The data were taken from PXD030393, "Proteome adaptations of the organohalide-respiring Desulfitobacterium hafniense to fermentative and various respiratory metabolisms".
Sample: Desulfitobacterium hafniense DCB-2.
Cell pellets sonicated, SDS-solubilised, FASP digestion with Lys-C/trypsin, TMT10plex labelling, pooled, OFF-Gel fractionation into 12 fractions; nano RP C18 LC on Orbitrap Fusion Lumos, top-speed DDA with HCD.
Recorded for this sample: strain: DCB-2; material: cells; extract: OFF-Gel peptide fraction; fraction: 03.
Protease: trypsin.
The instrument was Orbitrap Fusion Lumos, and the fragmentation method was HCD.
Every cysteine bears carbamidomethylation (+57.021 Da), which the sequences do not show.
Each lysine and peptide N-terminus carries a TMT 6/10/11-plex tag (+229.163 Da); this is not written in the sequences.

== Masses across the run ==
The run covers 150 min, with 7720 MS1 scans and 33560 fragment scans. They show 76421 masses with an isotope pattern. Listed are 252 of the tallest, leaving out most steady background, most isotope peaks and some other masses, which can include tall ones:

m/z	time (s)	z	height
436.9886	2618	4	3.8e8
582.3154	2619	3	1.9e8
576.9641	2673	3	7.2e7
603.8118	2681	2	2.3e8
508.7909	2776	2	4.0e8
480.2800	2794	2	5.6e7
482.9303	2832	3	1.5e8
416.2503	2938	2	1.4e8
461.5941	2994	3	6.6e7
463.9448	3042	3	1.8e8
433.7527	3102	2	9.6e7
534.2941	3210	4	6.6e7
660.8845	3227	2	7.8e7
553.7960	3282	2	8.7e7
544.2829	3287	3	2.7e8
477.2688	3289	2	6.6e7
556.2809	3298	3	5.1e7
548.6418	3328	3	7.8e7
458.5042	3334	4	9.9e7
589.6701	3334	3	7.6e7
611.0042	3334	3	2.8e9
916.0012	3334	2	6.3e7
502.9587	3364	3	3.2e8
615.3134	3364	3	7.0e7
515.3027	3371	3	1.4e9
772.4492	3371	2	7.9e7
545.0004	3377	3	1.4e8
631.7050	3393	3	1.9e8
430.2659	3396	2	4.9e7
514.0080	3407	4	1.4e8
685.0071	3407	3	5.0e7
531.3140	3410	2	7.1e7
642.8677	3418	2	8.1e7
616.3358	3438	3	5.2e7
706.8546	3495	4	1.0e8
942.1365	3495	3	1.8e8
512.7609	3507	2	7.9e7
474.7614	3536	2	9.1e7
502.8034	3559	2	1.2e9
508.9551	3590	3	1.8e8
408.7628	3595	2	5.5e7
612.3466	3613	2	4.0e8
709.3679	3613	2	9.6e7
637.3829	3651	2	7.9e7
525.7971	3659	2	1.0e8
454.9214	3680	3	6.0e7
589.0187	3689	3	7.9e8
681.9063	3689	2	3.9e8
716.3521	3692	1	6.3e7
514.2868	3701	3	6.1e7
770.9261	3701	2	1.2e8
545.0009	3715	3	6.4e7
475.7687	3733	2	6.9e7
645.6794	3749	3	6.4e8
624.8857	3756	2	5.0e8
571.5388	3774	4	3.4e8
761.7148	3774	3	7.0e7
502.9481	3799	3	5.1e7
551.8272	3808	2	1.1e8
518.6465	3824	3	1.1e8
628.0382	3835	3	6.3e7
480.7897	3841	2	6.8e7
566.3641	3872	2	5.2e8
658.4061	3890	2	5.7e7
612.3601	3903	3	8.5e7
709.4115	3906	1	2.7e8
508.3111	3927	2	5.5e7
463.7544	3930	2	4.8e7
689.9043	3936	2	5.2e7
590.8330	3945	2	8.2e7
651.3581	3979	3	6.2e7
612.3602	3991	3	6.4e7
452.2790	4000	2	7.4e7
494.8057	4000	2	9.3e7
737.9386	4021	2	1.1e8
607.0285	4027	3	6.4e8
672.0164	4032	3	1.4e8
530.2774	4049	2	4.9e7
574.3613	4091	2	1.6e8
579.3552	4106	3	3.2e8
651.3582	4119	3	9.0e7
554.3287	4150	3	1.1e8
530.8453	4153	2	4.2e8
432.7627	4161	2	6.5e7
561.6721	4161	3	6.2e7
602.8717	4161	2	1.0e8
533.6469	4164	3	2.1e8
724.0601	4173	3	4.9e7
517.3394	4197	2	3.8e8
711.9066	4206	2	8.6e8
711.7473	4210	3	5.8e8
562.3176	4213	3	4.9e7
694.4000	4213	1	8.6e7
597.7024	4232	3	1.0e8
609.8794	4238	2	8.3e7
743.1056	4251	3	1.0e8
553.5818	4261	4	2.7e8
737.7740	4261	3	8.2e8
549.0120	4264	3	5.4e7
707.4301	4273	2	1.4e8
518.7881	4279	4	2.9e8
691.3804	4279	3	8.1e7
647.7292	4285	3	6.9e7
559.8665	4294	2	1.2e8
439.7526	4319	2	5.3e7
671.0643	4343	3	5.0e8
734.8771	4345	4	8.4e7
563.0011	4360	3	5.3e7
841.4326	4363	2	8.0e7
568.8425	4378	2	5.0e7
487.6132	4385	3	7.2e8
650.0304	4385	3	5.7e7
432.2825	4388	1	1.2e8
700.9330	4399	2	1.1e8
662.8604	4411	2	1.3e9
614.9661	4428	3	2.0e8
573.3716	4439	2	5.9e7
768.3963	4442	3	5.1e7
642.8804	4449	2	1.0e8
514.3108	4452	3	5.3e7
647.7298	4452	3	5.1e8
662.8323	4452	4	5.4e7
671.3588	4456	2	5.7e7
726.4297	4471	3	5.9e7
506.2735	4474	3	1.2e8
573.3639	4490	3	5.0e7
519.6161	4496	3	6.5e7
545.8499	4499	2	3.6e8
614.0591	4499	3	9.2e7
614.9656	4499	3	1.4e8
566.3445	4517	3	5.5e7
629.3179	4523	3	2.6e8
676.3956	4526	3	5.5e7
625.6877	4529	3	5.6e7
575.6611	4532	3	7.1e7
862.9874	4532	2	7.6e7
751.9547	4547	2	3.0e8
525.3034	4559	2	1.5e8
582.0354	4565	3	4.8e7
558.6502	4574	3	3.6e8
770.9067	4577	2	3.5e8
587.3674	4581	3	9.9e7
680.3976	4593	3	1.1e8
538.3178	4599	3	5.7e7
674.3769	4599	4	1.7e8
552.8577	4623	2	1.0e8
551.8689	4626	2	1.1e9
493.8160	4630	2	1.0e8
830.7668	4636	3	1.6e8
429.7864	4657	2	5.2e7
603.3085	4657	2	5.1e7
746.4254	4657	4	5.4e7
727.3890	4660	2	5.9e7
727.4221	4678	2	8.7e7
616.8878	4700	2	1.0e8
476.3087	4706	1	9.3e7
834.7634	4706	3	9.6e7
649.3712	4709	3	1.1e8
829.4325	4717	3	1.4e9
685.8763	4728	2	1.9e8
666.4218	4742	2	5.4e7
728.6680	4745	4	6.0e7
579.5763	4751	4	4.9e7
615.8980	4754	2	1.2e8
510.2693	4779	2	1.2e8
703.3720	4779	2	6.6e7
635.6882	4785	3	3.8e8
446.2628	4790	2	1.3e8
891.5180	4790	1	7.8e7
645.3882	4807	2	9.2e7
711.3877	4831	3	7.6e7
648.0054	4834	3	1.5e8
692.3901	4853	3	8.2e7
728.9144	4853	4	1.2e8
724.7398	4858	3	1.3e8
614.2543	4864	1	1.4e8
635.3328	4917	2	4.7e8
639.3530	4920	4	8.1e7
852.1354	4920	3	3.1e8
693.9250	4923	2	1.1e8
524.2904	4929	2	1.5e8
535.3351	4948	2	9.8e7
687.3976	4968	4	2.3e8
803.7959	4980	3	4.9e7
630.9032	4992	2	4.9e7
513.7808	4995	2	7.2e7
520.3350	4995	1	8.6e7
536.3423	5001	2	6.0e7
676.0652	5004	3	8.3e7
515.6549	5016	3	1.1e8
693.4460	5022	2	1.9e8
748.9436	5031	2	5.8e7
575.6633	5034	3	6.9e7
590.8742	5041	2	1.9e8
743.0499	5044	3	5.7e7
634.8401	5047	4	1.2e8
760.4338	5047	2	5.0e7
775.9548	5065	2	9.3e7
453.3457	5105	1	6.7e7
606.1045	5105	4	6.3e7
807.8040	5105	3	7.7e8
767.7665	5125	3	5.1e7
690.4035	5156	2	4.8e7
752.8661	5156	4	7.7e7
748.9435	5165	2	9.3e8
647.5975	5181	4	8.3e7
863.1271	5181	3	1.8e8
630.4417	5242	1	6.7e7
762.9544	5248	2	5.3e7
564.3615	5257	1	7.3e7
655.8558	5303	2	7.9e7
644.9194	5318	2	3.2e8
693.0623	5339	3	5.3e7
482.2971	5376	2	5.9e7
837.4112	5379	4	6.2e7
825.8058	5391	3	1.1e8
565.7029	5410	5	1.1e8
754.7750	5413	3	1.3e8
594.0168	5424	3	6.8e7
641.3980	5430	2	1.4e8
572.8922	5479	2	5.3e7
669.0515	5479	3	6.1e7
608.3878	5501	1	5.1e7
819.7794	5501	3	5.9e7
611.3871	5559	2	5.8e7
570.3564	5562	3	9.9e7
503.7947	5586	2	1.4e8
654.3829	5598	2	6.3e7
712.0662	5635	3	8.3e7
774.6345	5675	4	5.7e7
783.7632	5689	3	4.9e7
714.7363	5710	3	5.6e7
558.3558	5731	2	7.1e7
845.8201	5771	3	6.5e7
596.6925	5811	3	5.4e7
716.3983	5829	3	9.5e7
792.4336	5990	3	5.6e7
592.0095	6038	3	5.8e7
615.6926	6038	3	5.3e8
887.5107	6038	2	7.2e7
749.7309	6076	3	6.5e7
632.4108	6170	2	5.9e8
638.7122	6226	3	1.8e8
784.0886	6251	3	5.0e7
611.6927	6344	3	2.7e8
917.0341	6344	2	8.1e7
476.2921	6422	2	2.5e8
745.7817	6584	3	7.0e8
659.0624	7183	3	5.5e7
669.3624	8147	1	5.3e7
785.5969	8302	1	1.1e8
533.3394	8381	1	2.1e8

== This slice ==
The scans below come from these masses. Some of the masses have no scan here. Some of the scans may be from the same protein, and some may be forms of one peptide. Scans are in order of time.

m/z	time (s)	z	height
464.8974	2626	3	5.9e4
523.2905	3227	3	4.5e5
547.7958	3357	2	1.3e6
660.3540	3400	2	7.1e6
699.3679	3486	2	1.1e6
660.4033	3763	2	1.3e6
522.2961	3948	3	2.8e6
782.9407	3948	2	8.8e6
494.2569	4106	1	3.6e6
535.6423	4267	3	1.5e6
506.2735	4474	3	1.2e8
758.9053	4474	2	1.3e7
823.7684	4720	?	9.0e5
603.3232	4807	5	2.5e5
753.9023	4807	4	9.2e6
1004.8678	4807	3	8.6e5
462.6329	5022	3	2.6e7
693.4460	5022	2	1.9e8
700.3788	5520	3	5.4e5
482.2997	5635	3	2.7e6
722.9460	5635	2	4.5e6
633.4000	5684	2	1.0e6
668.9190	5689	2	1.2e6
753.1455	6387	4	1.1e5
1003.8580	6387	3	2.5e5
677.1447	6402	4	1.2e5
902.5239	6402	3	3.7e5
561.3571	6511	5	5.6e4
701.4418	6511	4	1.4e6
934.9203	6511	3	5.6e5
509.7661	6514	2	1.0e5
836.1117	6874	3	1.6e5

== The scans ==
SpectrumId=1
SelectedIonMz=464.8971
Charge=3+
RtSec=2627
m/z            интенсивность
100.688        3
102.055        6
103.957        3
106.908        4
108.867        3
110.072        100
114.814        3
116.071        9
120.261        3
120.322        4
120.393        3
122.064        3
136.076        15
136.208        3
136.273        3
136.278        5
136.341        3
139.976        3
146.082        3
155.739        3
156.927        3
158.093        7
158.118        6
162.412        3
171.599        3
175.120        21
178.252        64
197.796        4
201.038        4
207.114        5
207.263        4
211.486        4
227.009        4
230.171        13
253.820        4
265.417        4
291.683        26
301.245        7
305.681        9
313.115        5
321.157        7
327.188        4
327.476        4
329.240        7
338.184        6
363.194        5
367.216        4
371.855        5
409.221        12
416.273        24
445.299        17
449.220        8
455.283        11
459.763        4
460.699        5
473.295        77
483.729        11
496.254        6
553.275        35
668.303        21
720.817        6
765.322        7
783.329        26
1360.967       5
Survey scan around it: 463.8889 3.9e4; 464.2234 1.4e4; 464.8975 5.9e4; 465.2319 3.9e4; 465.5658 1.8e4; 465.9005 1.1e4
Fragment annotation:
* 110.072 = imm H
* 473.295 = b3
* 553.275 = y5
* 783.329 = y7
* 416.273 = b2
* 175.120 = y1
* 668.303 = y6
* 445.299 = a3
* 136.076 = imm Y
* 230.171 = intact tag
* 409.221 = y3
* 483.729 = b8-H2O++
* 455.283 = b3-H2O
* 305.681 = b4++
* 449.220 = b7++
* 329.240 = b1
* 301.245 = a1
* 765.322 = y7-H2O
* 321.157 = y2-NH3
* 158.093 = y1-NH3
* 496.254 = y4
* 338.184 = y2
* 363.194 = b5++
* 460.699 = y8++
Proposed peptide: VSGHDN[Deamidated]GSAYR 99%
From: Prokaryotic membrane lipoprotein lipid attachment site profile (Dhaf_0293, B8G0U2)

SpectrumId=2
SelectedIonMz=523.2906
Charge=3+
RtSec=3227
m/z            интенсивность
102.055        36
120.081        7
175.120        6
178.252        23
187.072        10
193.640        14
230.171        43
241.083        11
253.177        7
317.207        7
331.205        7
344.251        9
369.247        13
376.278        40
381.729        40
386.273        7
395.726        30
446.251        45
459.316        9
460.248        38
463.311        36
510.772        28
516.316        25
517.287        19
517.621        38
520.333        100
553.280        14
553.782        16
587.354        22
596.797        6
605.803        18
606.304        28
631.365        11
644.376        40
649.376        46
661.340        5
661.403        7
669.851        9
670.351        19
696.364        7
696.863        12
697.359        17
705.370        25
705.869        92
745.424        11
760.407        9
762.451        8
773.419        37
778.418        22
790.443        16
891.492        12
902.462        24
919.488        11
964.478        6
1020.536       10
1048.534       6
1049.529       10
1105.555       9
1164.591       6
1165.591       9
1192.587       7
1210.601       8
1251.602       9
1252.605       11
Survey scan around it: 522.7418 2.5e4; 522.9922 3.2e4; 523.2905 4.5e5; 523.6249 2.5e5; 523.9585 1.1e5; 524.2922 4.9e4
Fragment annotation:
* 520.333 = y3
* 649.376 = y4
* 230.171 = intact tag
* 376.278 = y1
* 644.376 = b4-NH3
* 460.248 = b6++
* 773.419 = b5-NH3
* 463.311 = y2
* 102.055 = imm E
* 395.726 = b5++
* 516.316 = b2-NH3
* 902.462 = b6-NH3
* 587.354 = b3-NH3
* 778.418 = y5
* 517.287 = precursor-H2O+++
* 553.782 = b8++ 13C
* 790.443 = b5
* 193.640 = b1++
* 553.280 = b8++
* 891.492 = a6
* 631.365 = y4-H2O
* 919.488 = b6
* 1020.536 = a7
* 187.072 = int. GE
* 1105.555 = b8
* 760.407 = y5-H2O
* 762.451 = a5
* 120.081 = imm F
* 386.273 = b1
* 331.205 = b4++
* 1192.587 = b9
* 661.403 = b4
* 1048.534 = b7
* 596.797 = b9++
* 1164.591 = y9-H2O
* 964.478 = y7
Proposed peptide: RFAGEEEGSK 99%
From: aminodeoxychorismate synthase (Dhaf_4443, B8FVP6)

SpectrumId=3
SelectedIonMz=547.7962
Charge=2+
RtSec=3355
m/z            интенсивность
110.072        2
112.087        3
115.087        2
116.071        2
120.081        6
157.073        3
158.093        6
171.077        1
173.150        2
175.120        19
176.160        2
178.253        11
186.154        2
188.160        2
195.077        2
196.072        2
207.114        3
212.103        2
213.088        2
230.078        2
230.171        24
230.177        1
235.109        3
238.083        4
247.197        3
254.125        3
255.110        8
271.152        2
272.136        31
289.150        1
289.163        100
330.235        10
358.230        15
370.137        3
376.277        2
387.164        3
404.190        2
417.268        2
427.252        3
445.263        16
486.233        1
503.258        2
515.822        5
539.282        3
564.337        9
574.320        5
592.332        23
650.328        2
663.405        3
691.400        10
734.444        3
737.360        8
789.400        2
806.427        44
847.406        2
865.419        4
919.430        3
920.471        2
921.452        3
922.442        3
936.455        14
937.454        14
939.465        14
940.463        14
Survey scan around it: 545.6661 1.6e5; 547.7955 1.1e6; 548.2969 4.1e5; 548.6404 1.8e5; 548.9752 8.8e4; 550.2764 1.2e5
Fragment annotation:
* 289.163 = y2
* 806.427 = b5
* 272.136 = y2-NH3
* 230.171 = intact tag
* 592.332 = b3
* 175.120 = y1
* 445.263 = b2
* 358.230 = b1
* 691.400 = b4
* 330.235 = a1
* 564.337 = a3
* 737.360 = y6
* 120.081 = imm F
* 158.093 = y1-NH3
* 574.320 = b3-H2O
* 663.405 = a4
* 112.087 = imm R-NH3
* 427.252 = b2-H2O
* 207.114 = int. SF-CO
* 387.164 = y3-NH3
* 539.282 = precursor-NH3++
* 235.109 = int. SF
* 920.471 = b6
* 417.268 = a2
* 789.400 = b5-NH3
* 650.328 = y5
* 404.190 = y3
* 503.258 = y4
* 230.078 = int. DN
* 271.152 = y2-H2O
* 486.233 = y4-NH3
Proposed peptide: QSFVDNR 99%
From: Prokaryotic membrane lipoprotein lipid attachment site profile (Dhaf_0293, B8G0U2)

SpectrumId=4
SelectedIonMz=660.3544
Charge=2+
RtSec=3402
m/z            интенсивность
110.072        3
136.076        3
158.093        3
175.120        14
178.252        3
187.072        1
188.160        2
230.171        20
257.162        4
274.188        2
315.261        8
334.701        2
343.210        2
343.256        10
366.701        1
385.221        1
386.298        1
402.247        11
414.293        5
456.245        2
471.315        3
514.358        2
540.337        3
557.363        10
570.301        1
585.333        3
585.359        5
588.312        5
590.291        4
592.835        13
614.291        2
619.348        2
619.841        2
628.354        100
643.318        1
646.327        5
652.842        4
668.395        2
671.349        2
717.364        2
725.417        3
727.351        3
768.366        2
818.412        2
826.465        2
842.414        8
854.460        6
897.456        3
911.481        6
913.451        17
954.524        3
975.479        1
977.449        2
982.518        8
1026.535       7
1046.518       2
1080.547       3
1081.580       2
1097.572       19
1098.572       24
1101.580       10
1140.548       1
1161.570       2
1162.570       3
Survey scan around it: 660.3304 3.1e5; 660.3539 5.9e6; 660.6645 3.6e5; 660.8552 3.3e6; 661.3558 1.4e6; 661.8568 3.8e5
Fragment annotation:
* 628.354 = precursor-CH4SO++
* 230.171 = intact tag
* 913.451 = y10-CH4SO
* 175.120 = y1
* 402.247 = y4
* 557.363 = a4
* 343.256 = b1
* 982.518 = b9-CH4SO
* 842.414 = y9-CH4SO
* 315.261 = a1
* 911.481 = b8-CH4SO
* 854.460 = b7-CH4SO
* 414.293 = b2
* 588.312 = y6
* 585.359 = b4
* 257.162 = y2-NH3
* 725.417 = b6-CH4SO
* 471.315 = b3
* 158.093 = y1-NH3
* 668.395 = b5-CH4SO
* 671.349 = y7-CH4SO
* 1046.518 = b9
* 977.449 = y10
* 274.188 = y2
* 570.301 = y6-H2O
* 386.298 = a2
* 385.221 = y4-NH3
* 975.479 = b8
Proposed peptide: LAGNM[Oxidation]GEGAVR 99%
From: Dinitrogenase iron-molybdenum cofactor biosynthesis protein (Dhaf_0222, B8G0M1)

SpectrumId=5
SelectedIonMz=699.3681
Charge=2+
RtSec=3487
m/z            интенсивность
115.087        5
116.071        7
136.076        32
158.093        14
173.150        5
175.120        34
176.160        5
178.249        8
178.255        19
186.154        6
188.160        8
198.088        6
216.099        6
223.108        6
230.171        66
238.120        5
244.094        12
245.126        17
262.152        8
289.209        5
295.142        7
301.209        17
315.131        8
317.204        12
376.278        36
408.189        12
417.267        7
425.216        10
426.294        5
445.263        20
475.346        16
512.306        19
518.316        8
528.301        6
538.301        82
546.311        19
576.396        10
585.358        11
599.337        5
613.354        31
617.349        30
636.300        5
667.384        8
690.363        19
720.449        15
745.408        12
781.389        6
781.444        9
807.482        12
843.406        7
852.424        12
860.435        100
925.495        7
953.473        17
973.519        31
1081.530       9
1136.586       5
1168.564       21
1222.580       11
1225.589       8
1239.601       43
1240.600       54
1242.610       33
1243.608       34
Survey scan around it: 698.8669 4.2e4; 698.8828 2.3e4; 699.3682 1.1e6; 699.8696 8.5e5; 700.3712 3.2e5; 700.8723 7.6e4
Fragment annotation:
* 860.435 = b6
* 538.301 = y4
* 230.171 = intact tag
* 175.120 = y1
* 136.076 = imm Y
* 973.519 = b7
* 617.349 = b4
* 445.263 = b2
* 546.311 = b3
* 690.363 = precursor-H2O++
* 245.126 = y2-NH3
* 953.473 = y8
* 158.093 = y1-NH3
* 408.189 = y3-NH3
* 745.408 = b5
* 852.424 = y7
* 317.204 = b1
* 244.094 = int. QD
* 425.216 = y3
* 1081.530 = y9
* 518.316 = a3
* 315.131 = int. AQD
* 262.152 = y2
* 843.406 = b6-NH3
* 417.267 = a2
* 781.389 = y6
* 528.301 = b3-H2O
* 216.099 = int. QD-CO
* 1136.586 = b8
* 289.209 = a1
* 636.300 = y5-NH3
* 599.337 = b4-H2O
Proposed peptide: SQTAQDLYSR 99%
From: Lipolytic protein G-D-S-L family (Dhaf_4411, B8FVL4)

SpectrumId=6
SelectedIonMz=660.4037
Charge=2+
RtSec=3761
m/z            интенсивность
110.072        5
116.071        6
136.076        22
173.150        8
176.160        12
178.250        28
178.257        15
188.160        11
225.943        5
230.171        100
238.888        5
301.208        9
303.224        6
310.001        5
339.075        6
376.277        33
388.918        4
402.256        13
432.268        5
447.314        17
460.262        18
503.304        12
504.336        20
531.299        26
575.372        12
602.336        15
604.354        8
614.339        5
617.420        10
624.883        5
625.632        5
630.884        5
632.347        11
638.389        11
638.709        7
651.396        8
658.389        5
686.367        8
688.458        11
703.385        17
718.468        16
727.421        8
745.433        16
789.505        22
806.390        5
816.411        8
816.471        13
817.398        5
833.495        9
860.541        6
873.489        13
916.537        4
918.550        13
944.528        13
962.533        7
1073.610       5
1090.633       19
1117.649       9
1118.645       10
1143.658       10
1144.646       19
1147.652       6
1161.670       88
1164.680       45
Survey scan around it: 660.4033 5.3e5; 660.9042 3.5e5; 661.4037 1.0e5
Fragment annotation: none
Proposed peptide: not identified

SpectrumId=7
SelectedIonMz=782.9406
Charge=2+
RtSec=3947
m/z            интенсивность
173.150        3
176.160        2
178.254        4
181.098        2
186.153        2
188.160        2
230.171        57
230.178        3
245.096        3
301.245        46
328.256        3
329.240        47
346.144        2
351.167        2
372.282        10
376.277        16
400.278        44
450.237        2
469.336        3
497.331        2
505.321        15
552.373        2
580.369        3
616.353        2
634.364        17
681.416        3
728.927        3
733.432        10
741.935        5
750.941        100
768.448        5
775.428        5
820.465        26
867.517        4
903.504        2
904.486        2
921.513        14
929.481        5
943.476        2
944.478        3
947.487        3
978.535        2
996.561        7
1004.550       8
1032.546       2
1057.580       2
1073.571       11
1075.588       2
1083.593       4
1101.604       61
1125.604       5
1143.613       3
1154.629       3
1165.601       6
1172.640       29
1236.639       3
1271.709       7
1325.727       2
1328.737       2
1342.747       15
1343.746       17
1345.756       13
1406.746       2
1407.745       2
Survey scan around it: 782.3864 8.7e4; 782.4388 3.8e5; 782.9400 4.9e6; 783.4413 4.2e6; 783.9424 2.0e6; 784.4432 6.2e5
Fragment annotation:
* 750.941 = precursor-CH4SO++
* 1101.604 = y8-CH4SO
* 230.171 = intact tag
* 329.240 = b1
* 301.245 = a1
* 400.278 = b2
* 1172.640 = y9-CH4SO
* 820.465 = y5
* 634.364 = y3
* 376.277 = y1
* 505.321 = y2
* 921.513 = y6
* 733.432 = y4
* 372.282 = a2
* 1004.550 = y7-CH4SO
* 996.561 = b8-CH4SO
* 1165.601 = y8
* 768.448 = b6-CH4SO
* 1125.604 = b9-CH4SO
* 867.517 = b7-CH4SO
* 469.336 = a3
* 681.416 = b5-CH4SO
* 580.369 = b4-CH4SO
* 1236.639 = y9
* 904.486 = y6-NH3
* 903.504 = y6-H2O
* 616.353 = y3-H2O
* 497.331 = b3
* 346.144 = int. PM[Oxidation]T
Proposed peptide: VAPM[Oxidation]TSVEEK 98%
From: D-amino-acid transaminase (Dhaf_4429, B8FVN2)

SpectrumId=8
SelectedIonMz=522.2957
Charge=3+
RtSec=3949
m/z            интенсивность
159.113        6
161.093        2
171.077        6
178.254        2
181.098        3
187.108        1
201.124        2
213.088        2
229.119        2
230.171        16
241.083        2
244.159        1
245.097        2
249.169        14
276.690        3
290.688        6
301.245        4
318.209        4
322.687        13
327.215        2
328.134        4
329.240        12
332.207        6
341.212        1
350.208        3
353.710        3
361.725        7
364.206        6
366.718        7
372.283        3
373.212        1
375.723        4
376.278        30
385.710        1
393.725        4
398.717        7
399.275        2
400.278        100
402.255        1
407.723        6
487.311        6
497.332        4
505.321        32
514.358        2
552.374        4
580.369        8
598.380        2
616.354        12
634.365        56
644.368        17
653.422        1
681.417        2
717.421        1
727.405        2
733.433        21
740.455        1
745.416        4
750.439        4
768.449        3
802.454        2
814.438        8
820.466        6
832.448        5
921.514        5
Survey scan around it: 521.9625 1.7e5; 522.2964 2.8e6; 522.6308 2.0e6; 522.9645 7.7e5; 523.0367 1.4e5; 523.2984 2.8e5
The same neutral mass as scan 7, in a different charge state and at about the same time. Shared peaks include that scan's b2, b3, y1, y2, y3, y4, y5 and y6.
Fragment annotation:
* 400.278 = b2
* 634.365 = y3
* 505.321 = y2
* 376.278 = y1
* 733.433 = y4
* 644.368 = b4
* 230.171 = intact tag
* 616.354 = y3-H2O
* 329.240 = b1
* 580.369 = b4-CH4SO
* 814.438 = b6-H2O
* 820.466 = y5
* 487.311 = y2-H2O
* 159.113 = int. SV-CO
* 921.514 = y6
* 832.448 = b6
* 301.245 = a1
* 497.332 = b3
* 745.416 = b5
* 372.283 = a2
* 768.449 = b6-CH4SO
* 201.124 = int. VE-CO
* 245.097 = int. PM[Oxidation]
* 727.405 = b5-H2O
* 681.417 = b5-CH4SO
* 229.119 = int. VE
* 802.454 = y5-H2O
* 187.108 = int. SV
* 244.159 = y2-H2O++
* 717.421 = a5
Proposed peptide: VAPM[Oxidation]TSVEEK 98%
From: D-amino-acid transaminase (Dhaf_4429, B8FVN2)

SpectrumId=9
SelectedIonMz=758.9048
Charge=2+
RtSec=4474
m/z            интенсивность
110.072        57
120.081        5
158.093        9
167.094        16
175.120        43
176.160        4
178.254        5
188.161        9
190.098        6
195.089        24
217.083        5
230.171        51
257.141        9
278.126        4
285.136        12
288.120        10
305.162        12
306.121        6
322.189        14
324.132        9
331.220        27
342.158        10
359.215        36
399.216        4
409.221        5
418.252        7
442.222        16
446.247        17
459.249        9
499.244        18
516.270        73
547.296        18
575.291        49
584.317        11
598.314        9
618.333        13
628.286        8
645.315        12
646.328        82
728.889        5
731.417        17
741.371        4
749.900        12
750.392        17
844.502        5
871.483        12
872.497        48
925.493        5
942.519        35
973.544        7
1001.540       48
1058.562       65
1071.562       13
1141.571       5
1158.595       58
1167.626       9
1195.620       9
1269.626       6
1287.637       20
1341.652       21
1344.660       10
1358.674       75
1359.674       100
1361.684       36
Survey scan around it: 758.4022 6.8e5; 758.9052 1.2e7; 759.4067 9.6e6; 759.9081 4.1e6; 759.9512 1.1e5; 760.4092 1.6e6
Fragment annotation:
* 646.328 = b4
* 516.270 = y4
* 1058.562 = b8
* 1158.595 = y10
* 110.072 = imm H
* 230.171 = intact tag
* 575.291 = b3
* 872.497 = b6
* 1001.540 = b7
* 175.120 = y1
* 359.215 = b1
* 942.519 = y8
* 331.220 = a1
* 195.089 = int. GH
* 499.244 = y4-NH3
* 547.296 = a3
* 750.392 = precursor-NH3++
* 446.247 = b2
* 442.222 = y3-NH3
* 167.094 = int. GH-CO
* 322.189 = y2
* 1071.562 = y9
* 618.333 = a4
* 871.483 = y7
* 285.136 = int. HF
* 305.162 = y2-NH3
* 645.315 = y5
* 749.900 = precursor-H2O++
* 342.158 = int. GHF
* 288.120 = int. SEA
* 598.314 = b9++
* 324.132 = int. EGH
* 459.249 = y3
* 1195.620 = b9
* 158.093 = y1-NH3
* 257.141 = int. HF-CO
* 1167.626 = a9
* 628.286 = y5-NH3
* 418.252 = a2
* 973.544 = a7
* 306.121 = int. EGH-H2O
* 120.081 = imm F
* 844.502 = a6
* 925.493 = y8-NH3
* 1141.571 = y10-NH3
* 217.083 = int. SE
* 741.371 = y6-NH3
Proposed peptide: ESEALLEGHFR 99%
From: Orotate phosphoribosyltransferase (pyrE, B8FT06)

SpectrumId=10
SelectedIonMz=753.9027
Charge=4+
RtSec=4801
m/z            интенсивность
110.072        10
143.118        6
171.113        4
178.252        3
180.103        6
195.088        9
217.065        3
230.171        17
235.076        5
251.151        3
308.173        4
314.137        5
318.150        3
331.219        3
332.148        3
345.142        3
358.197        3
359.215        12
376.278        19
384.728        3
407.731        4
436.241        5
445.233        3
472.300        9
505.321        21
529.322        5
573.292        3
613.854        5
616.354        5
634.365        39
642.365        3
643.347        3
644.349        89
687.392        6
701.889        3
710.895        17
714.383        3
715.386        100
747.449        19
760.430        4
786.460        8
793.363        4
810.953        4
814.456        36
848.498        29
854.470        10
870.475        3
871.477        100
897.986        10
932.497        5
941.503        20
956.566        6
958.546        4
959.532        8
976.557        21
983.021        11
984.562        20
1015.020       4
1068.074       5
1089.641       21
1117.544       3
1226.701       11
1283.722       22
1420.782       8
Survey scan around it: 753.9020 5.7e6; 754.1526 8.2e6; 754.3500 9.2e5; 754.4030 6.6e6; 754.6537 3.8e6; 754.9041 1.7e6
Fragment annotation:
* 871.477 = b7
* 715.386 = b5
* 644.349 = b4
* 634.365 = y3
* 814.456 = b6
* 848.498 = y5
* 1283.722 = y9
* 976.557 = y6
* 1089.641 = y7
* 505.321 = y2
* 941.503 = y15++
* 984.562 = b8
* 747.449 = y4
* 376.278 = y1
* 230.171 = intact tag
* 710.895 = y10++
* 359.215 = b1
* 983.021 = y16-CH4SO++
* 1226.701 = y8
* 110.072 = imm H
* 854.470 = y13++
* 897.986 = y14++
* 195.088 = int. HG
* 472.300 = b2
* 959.532 = y6-NH3
* 1420.782 = y10
* 786.460 = a6
* 143.118 = int. IG-CO
* 687.392 = a5
* 956.566 = a8
* 235.076 = int. M[Oxidation]S
* 932.497 = y15-H2O++
* 529.322 = b3
* 616.354 = y3-H2O
* 613.854 = y8++
* 1015.020 = y16++
* 760.430 = y11++
* 308.173 = int. GHL
* 958.546 = y6-H2O
* 171.113 = int. IG
* 810.953 = y12++
* 642.365 = y9++
* 701.889 = y10-H2O++
* 217.065 = int. M[Oxidation]S-H2O
* 331.219 = a1
* 251.151 = int. HL
* 445.233 = int. HGHL
* 318.150 = int. GLM[Oxidation]
* 332.148 = int. HGH
Proposed peptide: EIGDAVGLM[Oxidation]SSSTVHGHLQTIEEK 99%
From: LexA repressor (lexA, B8FWD3)

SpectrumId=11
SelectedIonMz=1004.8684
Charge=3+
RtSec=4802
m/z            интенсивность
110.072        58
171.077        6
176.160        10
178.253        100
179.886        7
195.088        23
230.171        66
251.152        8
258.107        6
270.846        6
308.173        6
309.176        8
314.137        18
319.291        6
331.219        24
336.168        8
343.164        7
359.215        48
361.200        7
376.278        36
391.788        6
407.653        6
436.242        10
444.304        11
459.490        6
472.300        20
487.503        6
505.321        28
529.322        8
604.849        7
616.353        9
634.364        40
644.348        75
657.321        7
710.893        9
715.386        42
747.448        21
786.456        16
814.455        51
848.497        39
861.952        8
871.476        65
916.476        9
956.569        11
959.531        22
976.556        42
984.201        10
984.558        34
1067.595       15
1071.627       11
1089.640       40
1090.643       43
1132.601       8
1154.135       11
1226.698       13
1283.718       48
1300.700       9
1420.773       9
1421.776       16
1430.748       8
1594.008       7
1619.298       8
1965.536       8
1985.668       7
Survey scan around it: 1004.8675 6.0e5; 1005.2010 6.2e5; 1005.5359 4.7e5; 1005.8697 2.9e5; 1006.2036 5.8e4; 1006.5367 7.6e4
Same neutral mass as scan 10, at another charge and at about the same time. The peaks in common include that scan's y4, y5, y6, y7, y8, y9, y10 and y10++.
Fragment annotation:
* 644.348 = b4
* 230.171 = intact tag
* 871.476 = b7
* 110.072 = imm H
* 814.455 = b6
* 359.215 = b1
* 1283.718 = y9
* 1090.643 = y7 13C
* 976.556 = y6
* 715.386 = b5
* 634.364 = y3
* 1089.640 = y7
* 848.497 = y5
* 376.278 = y1
* 984.558 = b8
* 505.321 = y2
* 331.219 = a1
* 195.088 = int. HG
* 959.531 = y6-NH3
* 747.448 = y4
* 472.300 = b2
* 786.456 = a6
* 1067.595 = b9-CH4SO
* 1226.698 = y8
* 444.304 = a2
* 1071.627 = y7-H2O
* 956.569 = a8
* 710.893 = y10++
* 616.353 = y3-H2O
* 1420.773 = y10
* 309.176 = y3-NH3++
* 251.152 = int. HL
* 529.322 = b3
* 343.164 = int. GDAV
* 604.849 = y8-H2O++
* 308.173 = int. GHL
Proposed peptide: EIGDAVGLM[Oxidation]SSSTVHGHLQTIEEK 99%
From: LexA repressor (lexA, B8FWD3)

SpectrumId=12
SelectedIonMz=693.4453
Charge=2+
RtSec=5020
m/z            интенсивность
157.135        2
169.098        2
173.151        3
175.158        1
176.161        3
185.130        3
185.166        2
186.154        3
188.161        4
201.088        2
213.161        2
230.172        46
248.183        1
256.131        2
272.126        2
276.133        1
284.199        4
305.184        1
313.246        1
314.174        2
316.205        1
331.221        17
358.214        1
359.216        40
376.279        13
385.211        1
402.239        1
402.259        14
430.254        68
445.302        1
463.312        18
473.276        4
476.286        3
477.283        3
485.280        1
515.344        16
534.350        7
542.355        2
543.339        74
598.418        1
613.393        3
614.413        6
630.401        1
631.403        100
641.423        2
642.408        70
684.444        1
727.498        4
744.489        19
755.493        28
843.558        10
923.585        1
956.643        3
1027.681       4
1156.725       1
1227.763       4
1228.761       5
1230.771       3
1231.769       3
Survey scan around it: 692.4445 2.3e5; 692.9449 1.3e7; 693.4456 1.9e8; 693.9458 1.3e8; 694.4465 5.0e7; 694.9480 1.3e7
Fragment annotation:
* 631.403 = y4
* 543.339 = b3
* 642.408 = b4
* 430.254 = b2
* 230.172 = intact tag
* 359.216 = b1
* 755.493 = b5
* 744.489 = y5
* 463.312 = y2
* 331.221 = a1
* 515.344 = a3
* 402.259 = a2
* 376.279 = y1
* 843.558 = y6
* 534.350 = y3
* 614.413 = a4
* 284.199 = int. AIV
* 1027.681 = y8
* 727.498 = a5
* 956.643 = y7
* 185.130 = int. AI
* 613.393 = y4-H2O
* 157.135 = int. AI-CO
* 185.166 = int. IV-CO
* 213.161 = int. IV
* 169.098 = int. PA
* 256.131 = int. PAS
* 684.444 = precursor-H2O++
* 923.585 = b7
* 316.205 = y4++
* 445.302 = y2-H2O
Proposed peptide: EAIVIPASK 99%
From: Histone family protein DNA-binding protein (Dhaf_0135, B8FZC1)

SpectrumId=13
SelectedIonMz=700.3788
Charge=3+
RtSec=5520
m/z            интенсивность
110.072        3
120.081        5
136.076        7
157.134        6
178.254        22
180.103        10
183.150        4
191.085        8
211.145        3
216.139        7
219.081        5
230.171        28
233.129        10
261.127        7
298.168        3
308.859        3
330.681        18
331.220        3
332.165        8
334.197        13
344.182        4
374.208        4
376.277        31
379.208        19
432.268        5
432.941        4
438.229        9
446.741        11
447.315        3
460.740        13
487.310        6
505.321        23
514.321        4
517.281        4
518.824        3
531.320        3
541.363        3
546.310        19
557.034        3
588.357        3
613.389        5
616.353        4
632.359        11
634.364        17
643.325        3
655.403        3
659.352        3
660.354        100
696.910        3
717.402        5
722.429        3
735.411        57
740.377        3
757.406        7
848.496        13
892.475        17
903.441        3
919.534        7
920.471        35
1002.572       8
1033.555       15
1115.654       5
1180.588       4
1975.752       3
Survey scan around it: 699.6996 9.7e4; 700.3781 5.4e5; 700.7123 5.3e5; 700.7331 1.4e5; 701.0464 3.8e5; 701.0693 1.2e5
Fragment annotation:
* 660.354 = b4
* 735.411 = y4
* 920.471 = b6
* 376.277 = y1
* 230.171 = intact tag
* 505.321 = y2
* 546.310 = b3
* 892.475 = a6
* 634.364 = y3
* 1033.555 = b7
* 848.496 = y5
* 632.359 = a4
* 233.129 = int. PY-CO
* 191.085 = int. M[Oxidation]A-CO
* 332.165 = int. LM[Oxidation]A
* 1002.572 = y7-CH4SO
* 919.534 = y6
* 261.127 = int. PY
* 757.406 = b5
* 136.076 = imm Y
* 487.310 = y2-H2O
* 1115.654 = y8-CH4SO
* 717.402 = y4-H2O
* 219.081 = int. M[Oxidation]A
* 432.268 = b2
* 616.353 = y3-H2O
* 374.208 = int. PYL
* 344.182 = int. ITE
* 1180.588 = b8
* 740.377 = b5-NH3
* 903.441 = b6-NH3
* 643.325 = b4-NH3
* 331.220 = b1
Proposed peptide: TTNNPYLM[Oxidation]AITEEK 99%
From: Formate dehydrogenase (Dhaf_1509, B8FP36)

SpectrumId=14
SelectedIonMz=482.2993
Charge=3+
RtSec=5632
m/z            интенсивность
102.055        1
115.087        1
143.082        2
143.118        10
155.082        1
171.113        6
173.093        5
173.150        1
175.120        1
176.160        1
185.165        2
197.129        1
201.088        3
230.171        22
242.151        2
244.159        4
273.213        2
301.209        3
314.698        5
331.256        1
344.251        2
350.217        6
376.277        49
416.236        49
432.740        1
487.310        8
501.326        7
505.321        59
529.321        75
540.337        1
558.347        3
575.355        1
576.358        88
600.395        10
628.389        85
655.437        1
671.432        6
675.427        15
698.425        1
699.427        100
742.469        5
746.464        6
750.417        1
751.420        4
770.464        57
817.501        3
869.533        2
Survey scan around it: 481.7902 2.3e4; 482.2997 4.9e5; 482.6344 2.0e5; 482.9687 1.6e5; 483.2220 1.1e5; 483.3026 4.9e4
Fragment annotation:
* 699.427 = b5
* 576.358 = y3
* 628.389 = b4
* 529.321 = b3
* 505.321 = y2
* 770.464 = b6
* 416.236 = b2
* 376.277 = y1
* 230.171 = intact tag
* 675.427 = y4
* 600.395 = a4
* 143.118 = int. VA-CO
* 487.310 = y2-H2O
* 501.326 = a3
* 171.113 = int. VA
* 671.432 = a5
* 746.464 = y5
* 742.469 = a6
* 173.093 = int. AE-CO
* 244.159 = y2-H2O++
* 301.209 = b1
* 558.347 = y3-H2O
* 817.501 = y6
* 201.088 = int. AE
* 869.533 = b7
* 273.213 = a1
* 242.151 = int. VAA
* 143.082 = int. AA
* 102.055 = imm E
* 115.087 = int. AA-CO
Proposed peptide: ADLVAAVAEK 99%
From: Histone family protein DNA-binding protein (Dhaf_0135, B8FZC1)

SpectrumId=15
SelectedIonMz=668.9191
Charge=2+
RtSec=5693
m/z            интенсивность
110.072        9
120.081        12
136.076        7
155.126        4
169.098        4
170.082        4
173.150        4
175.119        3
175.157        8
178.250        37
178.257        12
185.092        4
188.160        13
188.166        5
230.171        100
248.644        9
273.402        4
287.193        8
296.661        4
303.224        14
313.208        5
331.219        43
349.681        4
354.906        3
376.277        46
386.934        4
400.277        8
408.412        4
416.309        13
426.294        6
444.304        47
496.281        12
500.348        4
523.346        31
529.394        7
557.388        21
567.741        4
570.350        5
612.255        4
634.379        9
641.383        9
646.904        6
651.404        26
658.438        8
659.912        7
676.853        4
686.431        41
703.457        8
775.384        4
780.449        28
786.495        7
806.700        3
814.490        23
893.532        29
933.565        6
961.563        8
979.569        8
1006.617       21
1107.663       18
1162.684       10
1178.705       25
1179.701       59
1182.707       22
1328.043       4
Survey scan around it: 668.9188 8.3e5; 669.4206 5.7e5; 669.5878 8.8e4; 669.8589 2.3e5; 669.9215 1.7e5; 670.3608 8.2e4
Fragment annotation:
* 230.171 = intact tag
* 444.304 = b2
* 376.277 = y1
* 331.219 = b1
* 686.431 = b4
* 523.346 = y2
* 893.532 = y5
* 780.449 = y4
* 651.404 = y3
* 814.490 = b5
* 557.388 = b3
* 1006.617 = y6
* 303.224 = a1
* 416.309 = a2
* 120.081 = imm F
* 634.379 = y3-NH3
* 961.563 = b6
* 658.438 = a4
* 786.495 = a5
* 529.394 = a3
* 659.912 = precursor-H2O++
* 933.565 = a6
* 426.294 = b2-H2O
Proposed peptide: TLLEQFK 99%
From: Oligoendopeptidase, M3 family (Dhaf_2943, B8FYP3)

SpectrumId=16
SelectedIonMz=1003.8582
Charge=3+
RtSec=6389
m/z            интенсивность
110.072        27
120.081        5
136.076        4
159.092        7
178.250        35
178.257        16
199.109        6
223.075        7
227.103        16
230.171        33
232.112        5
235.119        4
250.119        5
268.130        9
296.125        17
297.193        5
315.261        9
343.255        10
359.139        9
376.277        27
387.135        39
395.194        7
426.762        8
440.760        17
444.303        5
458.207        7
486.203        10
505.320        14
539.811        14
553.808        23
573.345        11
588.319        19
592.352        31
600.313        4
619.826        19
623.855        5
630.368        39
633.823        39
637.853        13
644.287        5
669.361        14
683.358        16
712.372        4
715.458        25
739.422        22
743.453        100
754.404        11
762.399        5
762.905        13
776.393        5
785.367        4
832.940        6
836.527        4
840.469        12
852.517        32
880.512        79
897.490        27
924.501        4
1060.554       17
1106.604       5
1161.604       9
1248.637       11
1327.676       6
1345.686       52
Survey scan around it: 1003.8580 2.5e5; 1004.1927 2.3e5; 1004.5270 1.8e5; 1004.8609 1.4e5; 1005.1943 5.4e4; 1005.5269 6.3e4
Fragment annotation:
* 743.453 = b5
* 880.512 = b6
* 1345.686 = y10
* 633.823 = b9++
* 387.135 = int. PEC
* 630.368 = b4
* 230.171 = intact tag
* 852.517 = a6
* 592.352 = y3
* 110.072 = imm H
* 897.490 = y6
* 376.277 = y1
* 715.458 = a5
* 553.808 = b8++
* 739.422 = y4
* 440.760 = b6++
* 1060.554 = y7
* 683.358 = b10++
* 227.103 = int. PE
* 505.320 = y2
* 840.469 = y5
* 1248.637 = y9
* 573.345 = b3
* 486.203 = int. PECV
* 343.255 = b1
* 1161.604 = y8
* 315.261 = a1
* 159.092 = imm W
* 832.940 = b12++
* 1327.676 = y10-H2O
* 199.109 = int. PE-CO
* 1106.604 = b8
* 120.081 = imm F
* 444.303 = b2
* 776.393 = b11++
* 785.367 = int. PECVWL
* 136.076 = imm Y
* 235.119 = int. HP
Proposed peptide: ITEGLHPECVWLPSTYGTFSEK 99%
From: Formate dehydrogenase (Dhaf_1509, B8FP36)

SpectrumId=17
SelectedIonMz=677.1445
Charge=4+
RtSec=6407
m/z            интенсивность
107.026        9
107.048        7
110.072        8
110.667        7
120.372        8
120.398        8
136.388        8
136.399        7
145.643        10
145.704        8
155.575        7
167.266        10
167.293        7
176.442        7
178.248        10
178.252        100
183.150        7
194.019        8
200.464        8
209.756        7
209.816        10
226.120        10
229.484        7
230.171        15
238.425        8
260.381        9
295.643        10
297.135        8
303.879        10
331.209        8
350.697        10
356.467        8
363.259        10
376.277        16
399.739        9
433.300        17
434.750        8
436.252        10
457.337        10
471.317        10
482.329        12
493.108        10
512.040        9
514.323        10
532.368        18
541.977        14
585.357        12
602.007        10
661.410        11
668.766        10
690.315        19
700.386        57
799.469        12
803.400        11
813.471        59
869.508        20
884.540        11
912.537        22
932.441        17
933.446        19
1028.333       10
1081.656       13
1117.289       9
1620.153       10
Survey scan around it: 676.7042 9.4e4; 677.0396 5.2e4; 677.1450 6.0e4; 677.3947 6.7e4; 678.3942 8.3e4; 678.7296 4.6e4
Fragment annotation:
* 813.471 = b6
* 700.386 = b5
* 912.537 = b7
* 869.508 = y6
* 532.368 = y3
* 433.300 = y2
* 376.277 = y1
* 230.171 = intact tag
* 541.977 = y14+++
* 1081.656 = y8
* 585.357 = b4
* 884.540 = a7
* 661.410 = y4
* 226.120 = int. GPA
* 399.739 = y5++
* 331.209 = y4++
* 110.072 = imm H
Proposed peptide: GQGIDLVIGPAM[Oxidation]GGILVAHEVGK 99%
From: Orotate phosphoribosyltransferase (pyrE, B8FT06)

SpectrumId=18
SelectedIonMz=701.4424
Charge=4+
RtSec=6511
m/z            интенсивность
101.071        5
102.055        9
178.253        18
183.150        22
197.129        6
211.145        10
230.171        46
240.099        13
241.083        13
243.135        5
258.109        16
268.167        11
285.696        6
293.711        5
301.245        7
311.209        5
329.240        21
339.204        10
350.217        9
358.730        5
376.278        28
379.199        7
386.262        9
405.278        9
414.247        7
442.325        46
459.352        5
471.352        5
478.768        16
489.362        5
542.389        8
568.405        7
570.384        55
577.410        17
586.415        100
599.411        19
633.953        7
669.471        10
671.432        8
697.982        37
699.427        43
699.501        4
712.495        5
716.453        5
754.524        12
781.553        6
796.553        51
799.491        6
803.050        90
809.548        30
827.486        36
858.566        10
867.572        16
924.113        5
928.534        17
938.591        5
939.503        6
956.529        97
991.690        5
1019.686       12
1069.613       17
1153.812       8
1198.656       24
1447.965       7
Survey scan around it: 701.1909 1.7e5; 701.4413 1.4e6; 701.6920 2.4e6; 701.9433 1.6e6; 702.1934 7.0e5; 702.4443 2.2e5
Fragment annotation:
* 586.415 = y3
* 956.529 = b6
* 803.050 = y11++
* 570.384 = b3
* 796.553 = y5
* 230.171 = intact tag
* 442.325 = b2
* 699.427 = b4
* 697.982 = y9++
* 827.486 = b5
* 809.548 = int. PLGAIK
* 376.278 = y1
* 1198.656 = b8
* 183.150 = int. PL-CO
* 329.240 = b1
* 599.411 = int. GAIK
* 1069.613 = b7
* 577.410 = y6++
* 928.534 = a6
* 867.572 = y12++
* 258.109 = int. QE
* 240.099 = int. QE-H2O
* 754.524 = y10++
* 268.167 = int. PLG
* 211.145 = int. PL
* 339.204 = int. PLGA
* 858.566 = y12-H2O++
* 669.471 = y8++
* 102.055 = imm E
* 1153.812 = y6
* 671.432 = a4
* 542.389 = a3
* 633.953 = y7++
* 301.245 = a1
* 568.405 = y3-H2O
* 799.491 = a5
* 939.503 = b6-NH3
* 101.071 = imm Q
* 293.711 = y3++
* 489.362 = y2
* 243.135 = int. EI
* 924.113 = y13++
* 471.352 = y2-H2O
* 699.501 = y4
Proposed peptide: VIQEQEIEPLGAIKPIPIK 99%
From: Sigma54 specific transcriptional regulator, Fis family (Dhaf_1361, B8G299)

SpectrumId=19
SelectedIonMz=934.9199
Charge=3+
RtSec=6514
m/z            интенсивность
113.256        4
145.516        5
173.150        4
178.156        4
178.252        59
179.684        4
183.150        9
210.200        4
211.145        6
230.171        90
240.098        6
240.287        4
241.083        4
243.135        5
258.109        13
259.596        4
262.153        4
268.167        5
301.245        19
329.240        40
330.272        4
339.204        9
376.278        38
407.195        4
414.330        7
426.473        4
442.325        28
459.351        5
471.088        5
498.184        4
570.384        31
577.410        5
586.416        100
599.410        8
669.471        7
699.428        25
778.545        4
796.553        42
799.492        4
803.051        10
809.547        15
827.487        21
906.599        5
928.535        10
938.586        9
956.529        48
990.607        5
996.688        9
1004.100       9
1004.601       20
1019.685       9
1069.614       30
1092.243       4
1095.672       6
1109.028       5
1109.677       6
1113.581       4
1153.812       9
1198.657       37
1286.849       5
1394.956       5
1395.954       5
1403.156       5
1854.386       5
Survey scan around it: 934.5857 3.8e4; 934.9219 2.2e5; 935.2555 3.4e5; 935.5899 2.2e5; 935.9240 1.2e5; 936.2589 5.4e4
Same neutral mass as scan 18, at another charge and at about the same time. Recurring here: scan 18's b8, y1, y3, y5, y6, y6++, y8++ and y11++.
Fragment annotation:
* 586.416 = y3
* 230.171 = intact tag
* 956.529 = b6
* 796.553 = y5
* 329.240 = b1
* 376.278 = y1
* 1198.657 = b8
* 570.384 = b3
* 1069.614 = b7
* 442.325 = b2
* 699.428 = b4
* 827.487 = b5
* 1004.601 = b14++ 13C
* 301.245 = a1
* 809.547 = int. PLGAIK
* 258.109 = int. QE
* 803.051 = y11++
* 928.535 = a6
* 339.204 = int. PLGA
* 1153.812 = y6
* 1004.100 = b14++
* 183.150 = int. PL-CO
* 599.410 = int. GAIK
* 669.471 = y8++
* 414.330 = a2
* 211.145 = int. PL
* 240.098 = int. QE-H2O
* 243.135 = int. EI
* 268.167 = int. PLG
* 1395.954 = y9 13C
* 1394.956 = y9
* 577.410 = y6++
* 799.492 = a5
Proposed peptide: VIQEQEIEPLGAIKPIPIK 99%
From: Sigma54 specific transcriptional regulator, Fis family (Dhaf_1361, B8G299)

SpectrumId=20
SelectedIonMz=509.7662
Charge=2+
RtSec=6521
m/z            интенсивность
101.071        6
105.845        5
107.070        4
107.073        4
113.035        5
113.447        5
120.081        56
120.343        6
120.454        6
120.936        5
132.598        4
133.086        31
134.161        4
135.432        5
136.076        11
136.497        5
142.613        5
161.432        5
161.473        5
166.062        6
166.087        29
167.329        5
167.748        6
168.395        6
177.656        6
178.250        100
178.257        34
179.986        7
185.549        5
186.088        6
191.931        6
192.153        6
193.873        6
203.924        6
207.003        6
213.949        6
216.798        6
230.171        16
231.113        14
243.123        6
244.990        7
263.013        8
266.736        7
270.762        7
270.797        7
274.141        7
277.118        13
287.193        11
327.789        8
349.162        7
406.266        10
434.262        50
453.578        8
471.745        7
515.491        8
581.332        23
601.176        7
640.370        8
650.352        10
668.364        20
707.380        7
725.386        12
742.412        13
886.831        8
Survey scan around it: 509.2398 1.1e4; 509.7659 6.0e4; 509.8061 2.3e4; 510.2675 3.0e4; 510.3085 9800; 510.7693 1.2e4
Fragment annotation:
* 120.081 = imm F
* 434.262 = b2
* 166.087 = y1
* 581.332 = b3
* 668.364 = b4
* 230.171 = intact tag
* 277.118 = y2-NH3
* 725.386 = b5
* 287.193 = b1
* 406.266 = a2
* 650.352 = b4-H2O
* 640.370 = a4
* 707.380 = b5-H2O
* 101.071 = imm Q
Proposed peptide: GFFSGQF 99%
From: YdjI (Dhaf_3078, B8G040)

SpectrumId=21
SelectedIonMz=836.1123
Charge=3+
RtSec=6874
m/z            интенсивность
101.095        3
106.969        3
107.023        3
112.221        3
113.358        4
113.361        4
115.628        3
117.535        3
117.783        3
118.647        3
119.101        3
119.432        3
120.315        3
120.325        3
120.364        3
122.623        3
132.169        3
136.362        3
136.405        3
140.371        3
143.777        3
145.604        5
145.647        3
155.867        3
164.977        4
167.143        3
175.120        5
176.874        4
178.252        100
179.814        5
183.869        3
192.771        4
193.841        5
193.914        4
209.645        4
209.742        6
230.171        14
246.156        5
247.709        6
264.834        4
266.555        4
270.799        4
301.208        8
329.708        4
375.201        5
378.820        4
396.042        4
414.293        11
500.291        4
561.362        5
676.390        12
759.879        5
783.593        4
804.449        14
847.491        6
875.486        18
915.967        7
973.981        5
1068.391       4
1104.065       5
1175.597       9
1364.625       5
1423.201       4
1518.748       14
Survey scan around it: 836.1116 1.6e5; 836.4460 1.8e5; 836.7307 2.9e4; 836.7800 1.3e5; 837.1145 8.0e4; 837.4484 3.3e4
Fragment annotation: none
Proposed peptide: none found

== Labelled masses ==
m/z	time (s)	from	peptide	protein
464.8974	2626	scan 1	VSGHDN[Deamidated]GSAYR	Prokaryotic membrane lipoprotein lipid attachment site profile (B8G0U2)
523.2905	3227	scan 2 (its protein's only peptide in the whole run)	RFAGEEEGSK	aminodeoxychorismate synthase (B8FVP6) (rests on one peptide)
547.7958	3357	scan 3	QSFVDNR	Prokaryotic membrane lipoprotein lipid attachment site profile (B8G0U2)
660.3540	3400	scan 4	LAGNM[Oxidation]GEGAVR	Dinitrogenase iron-molybdenum cofactor biosynthesis protein (B8G0M1)
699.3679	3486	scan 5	SQTAQDLYSR	Lipolytic protein G-D-S-L family (B8FVL4)
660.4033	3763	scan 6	unknown	-
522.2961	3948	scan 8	VAPM[Oxidation]TSVEEK	D-amino-acid transaminase (B8FVN2)
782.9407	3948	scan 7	VAPM[Oxidation]TSVEEK	D-amino-acid transaminase (B8FVN2)
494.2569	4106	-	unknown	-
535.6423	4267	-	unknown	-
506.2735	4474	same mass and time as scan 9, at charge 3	ESEALLEGHFR	pyrE
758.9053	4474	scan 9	ESEALLEGHFR	pyrE
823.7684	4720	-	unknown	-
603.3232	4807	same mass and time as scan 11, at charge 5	EIGDAVGLM[Oxidation]SSSTVHGHLQTIEEK	lexA
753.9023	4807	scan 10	EIGDAVGLM[Oxidation]SSSTVHGHLQTIEEK	lexA
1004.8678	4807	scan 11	EIGDAVGLM[Oxidation]SSSTVHGHLQTIEEK	lexA
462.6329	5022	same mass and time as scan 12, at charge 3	EAIVIPASK	Histone family protein DNA-binding protein (B8FZC1)
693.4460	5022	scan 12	EAIVIPASK	Histone family protein DNA-binding protein (B8FZC1)
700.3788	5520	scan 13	TTNNPYLM[Oxidation]AITEEK	Formate dehydrogenase (B8FP36)
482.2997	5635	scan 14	ADLVAAVAEK	Histone family protein DNA-binding protein (B8FZC1)
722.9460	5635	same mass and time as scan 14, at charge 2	ADLVAAVAEK	Histone family protein DNA-binding protein (B8FZC1)
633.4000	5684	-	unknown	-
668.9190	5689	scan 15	TLLEQFK	Oligoendopeptidase, M3 family (B8FYP3)
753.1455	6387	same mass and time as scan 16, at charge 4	ITEGLHPECVWLPSTYGTFSEK	Formate dehydrogenase (B8FP36)
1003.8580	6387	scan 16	ITEGLHPECVWLPSTYGTFSEK	Formate dehydrogenase (B8FP36)
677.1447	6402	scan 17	GQGIDLVIGPAM[Oxidation]GGILVAHEVGK	pyrE
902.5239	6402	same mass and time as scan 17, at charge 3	GQGIDLVIGPAM[Oxidation]GGILVAHEVGK	pyrE
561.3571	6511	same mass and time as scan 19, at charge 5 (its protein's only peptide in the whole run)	VIQEQEIEPLGAIKPIPIK	Sigma54 specific transcriptional regulator, Fis family (B8G299) (rests on one peptide)
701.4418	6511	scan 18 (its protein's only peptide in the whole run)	VIQEQEIEPLGAIKPIPIK	Sigma54 specific transcriptional regulator, Fis family (B8G299) (rests on one peptide)
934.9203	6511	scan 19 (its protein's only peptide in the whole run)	VIQEQEIEPLGAIKPIPIK	Sigma54 specific transcriptional regulator, Fis family (B8G299) (rests on one peptide)
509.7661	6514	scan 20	GFFSGQF	YdjI (B8G040)
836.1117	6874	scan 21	unknown	-

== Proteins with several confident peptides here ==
- Scans 1 and 3: 2 peptides of Prokaryotic membrane lipoprotein lipid attachment site profile (Dhaf_0293, B8G0U2). These scans cover residues 81-87 and 116-126 of its 153 residues.
- Scans 9 and 17: 2 peptides of Orotate phosphoribosyltransferase (pyrE, B8FT06). These scans cover residues 19-29 and 65-87 of its 201 residues.
- Scans 12 and 14: 2 peptides of Histone family protein DNA-binding protein (Dhaf_0135, B8FZC1). These scans cover residues 4-13 and 67-75 of its 91 residues.
- Scans 13 and 16: 2 peptides of Formate dehydrogenase (Dhaf_1509, B8FP36). These scans cover residues 620-633 and 671-692 of its 732 residues.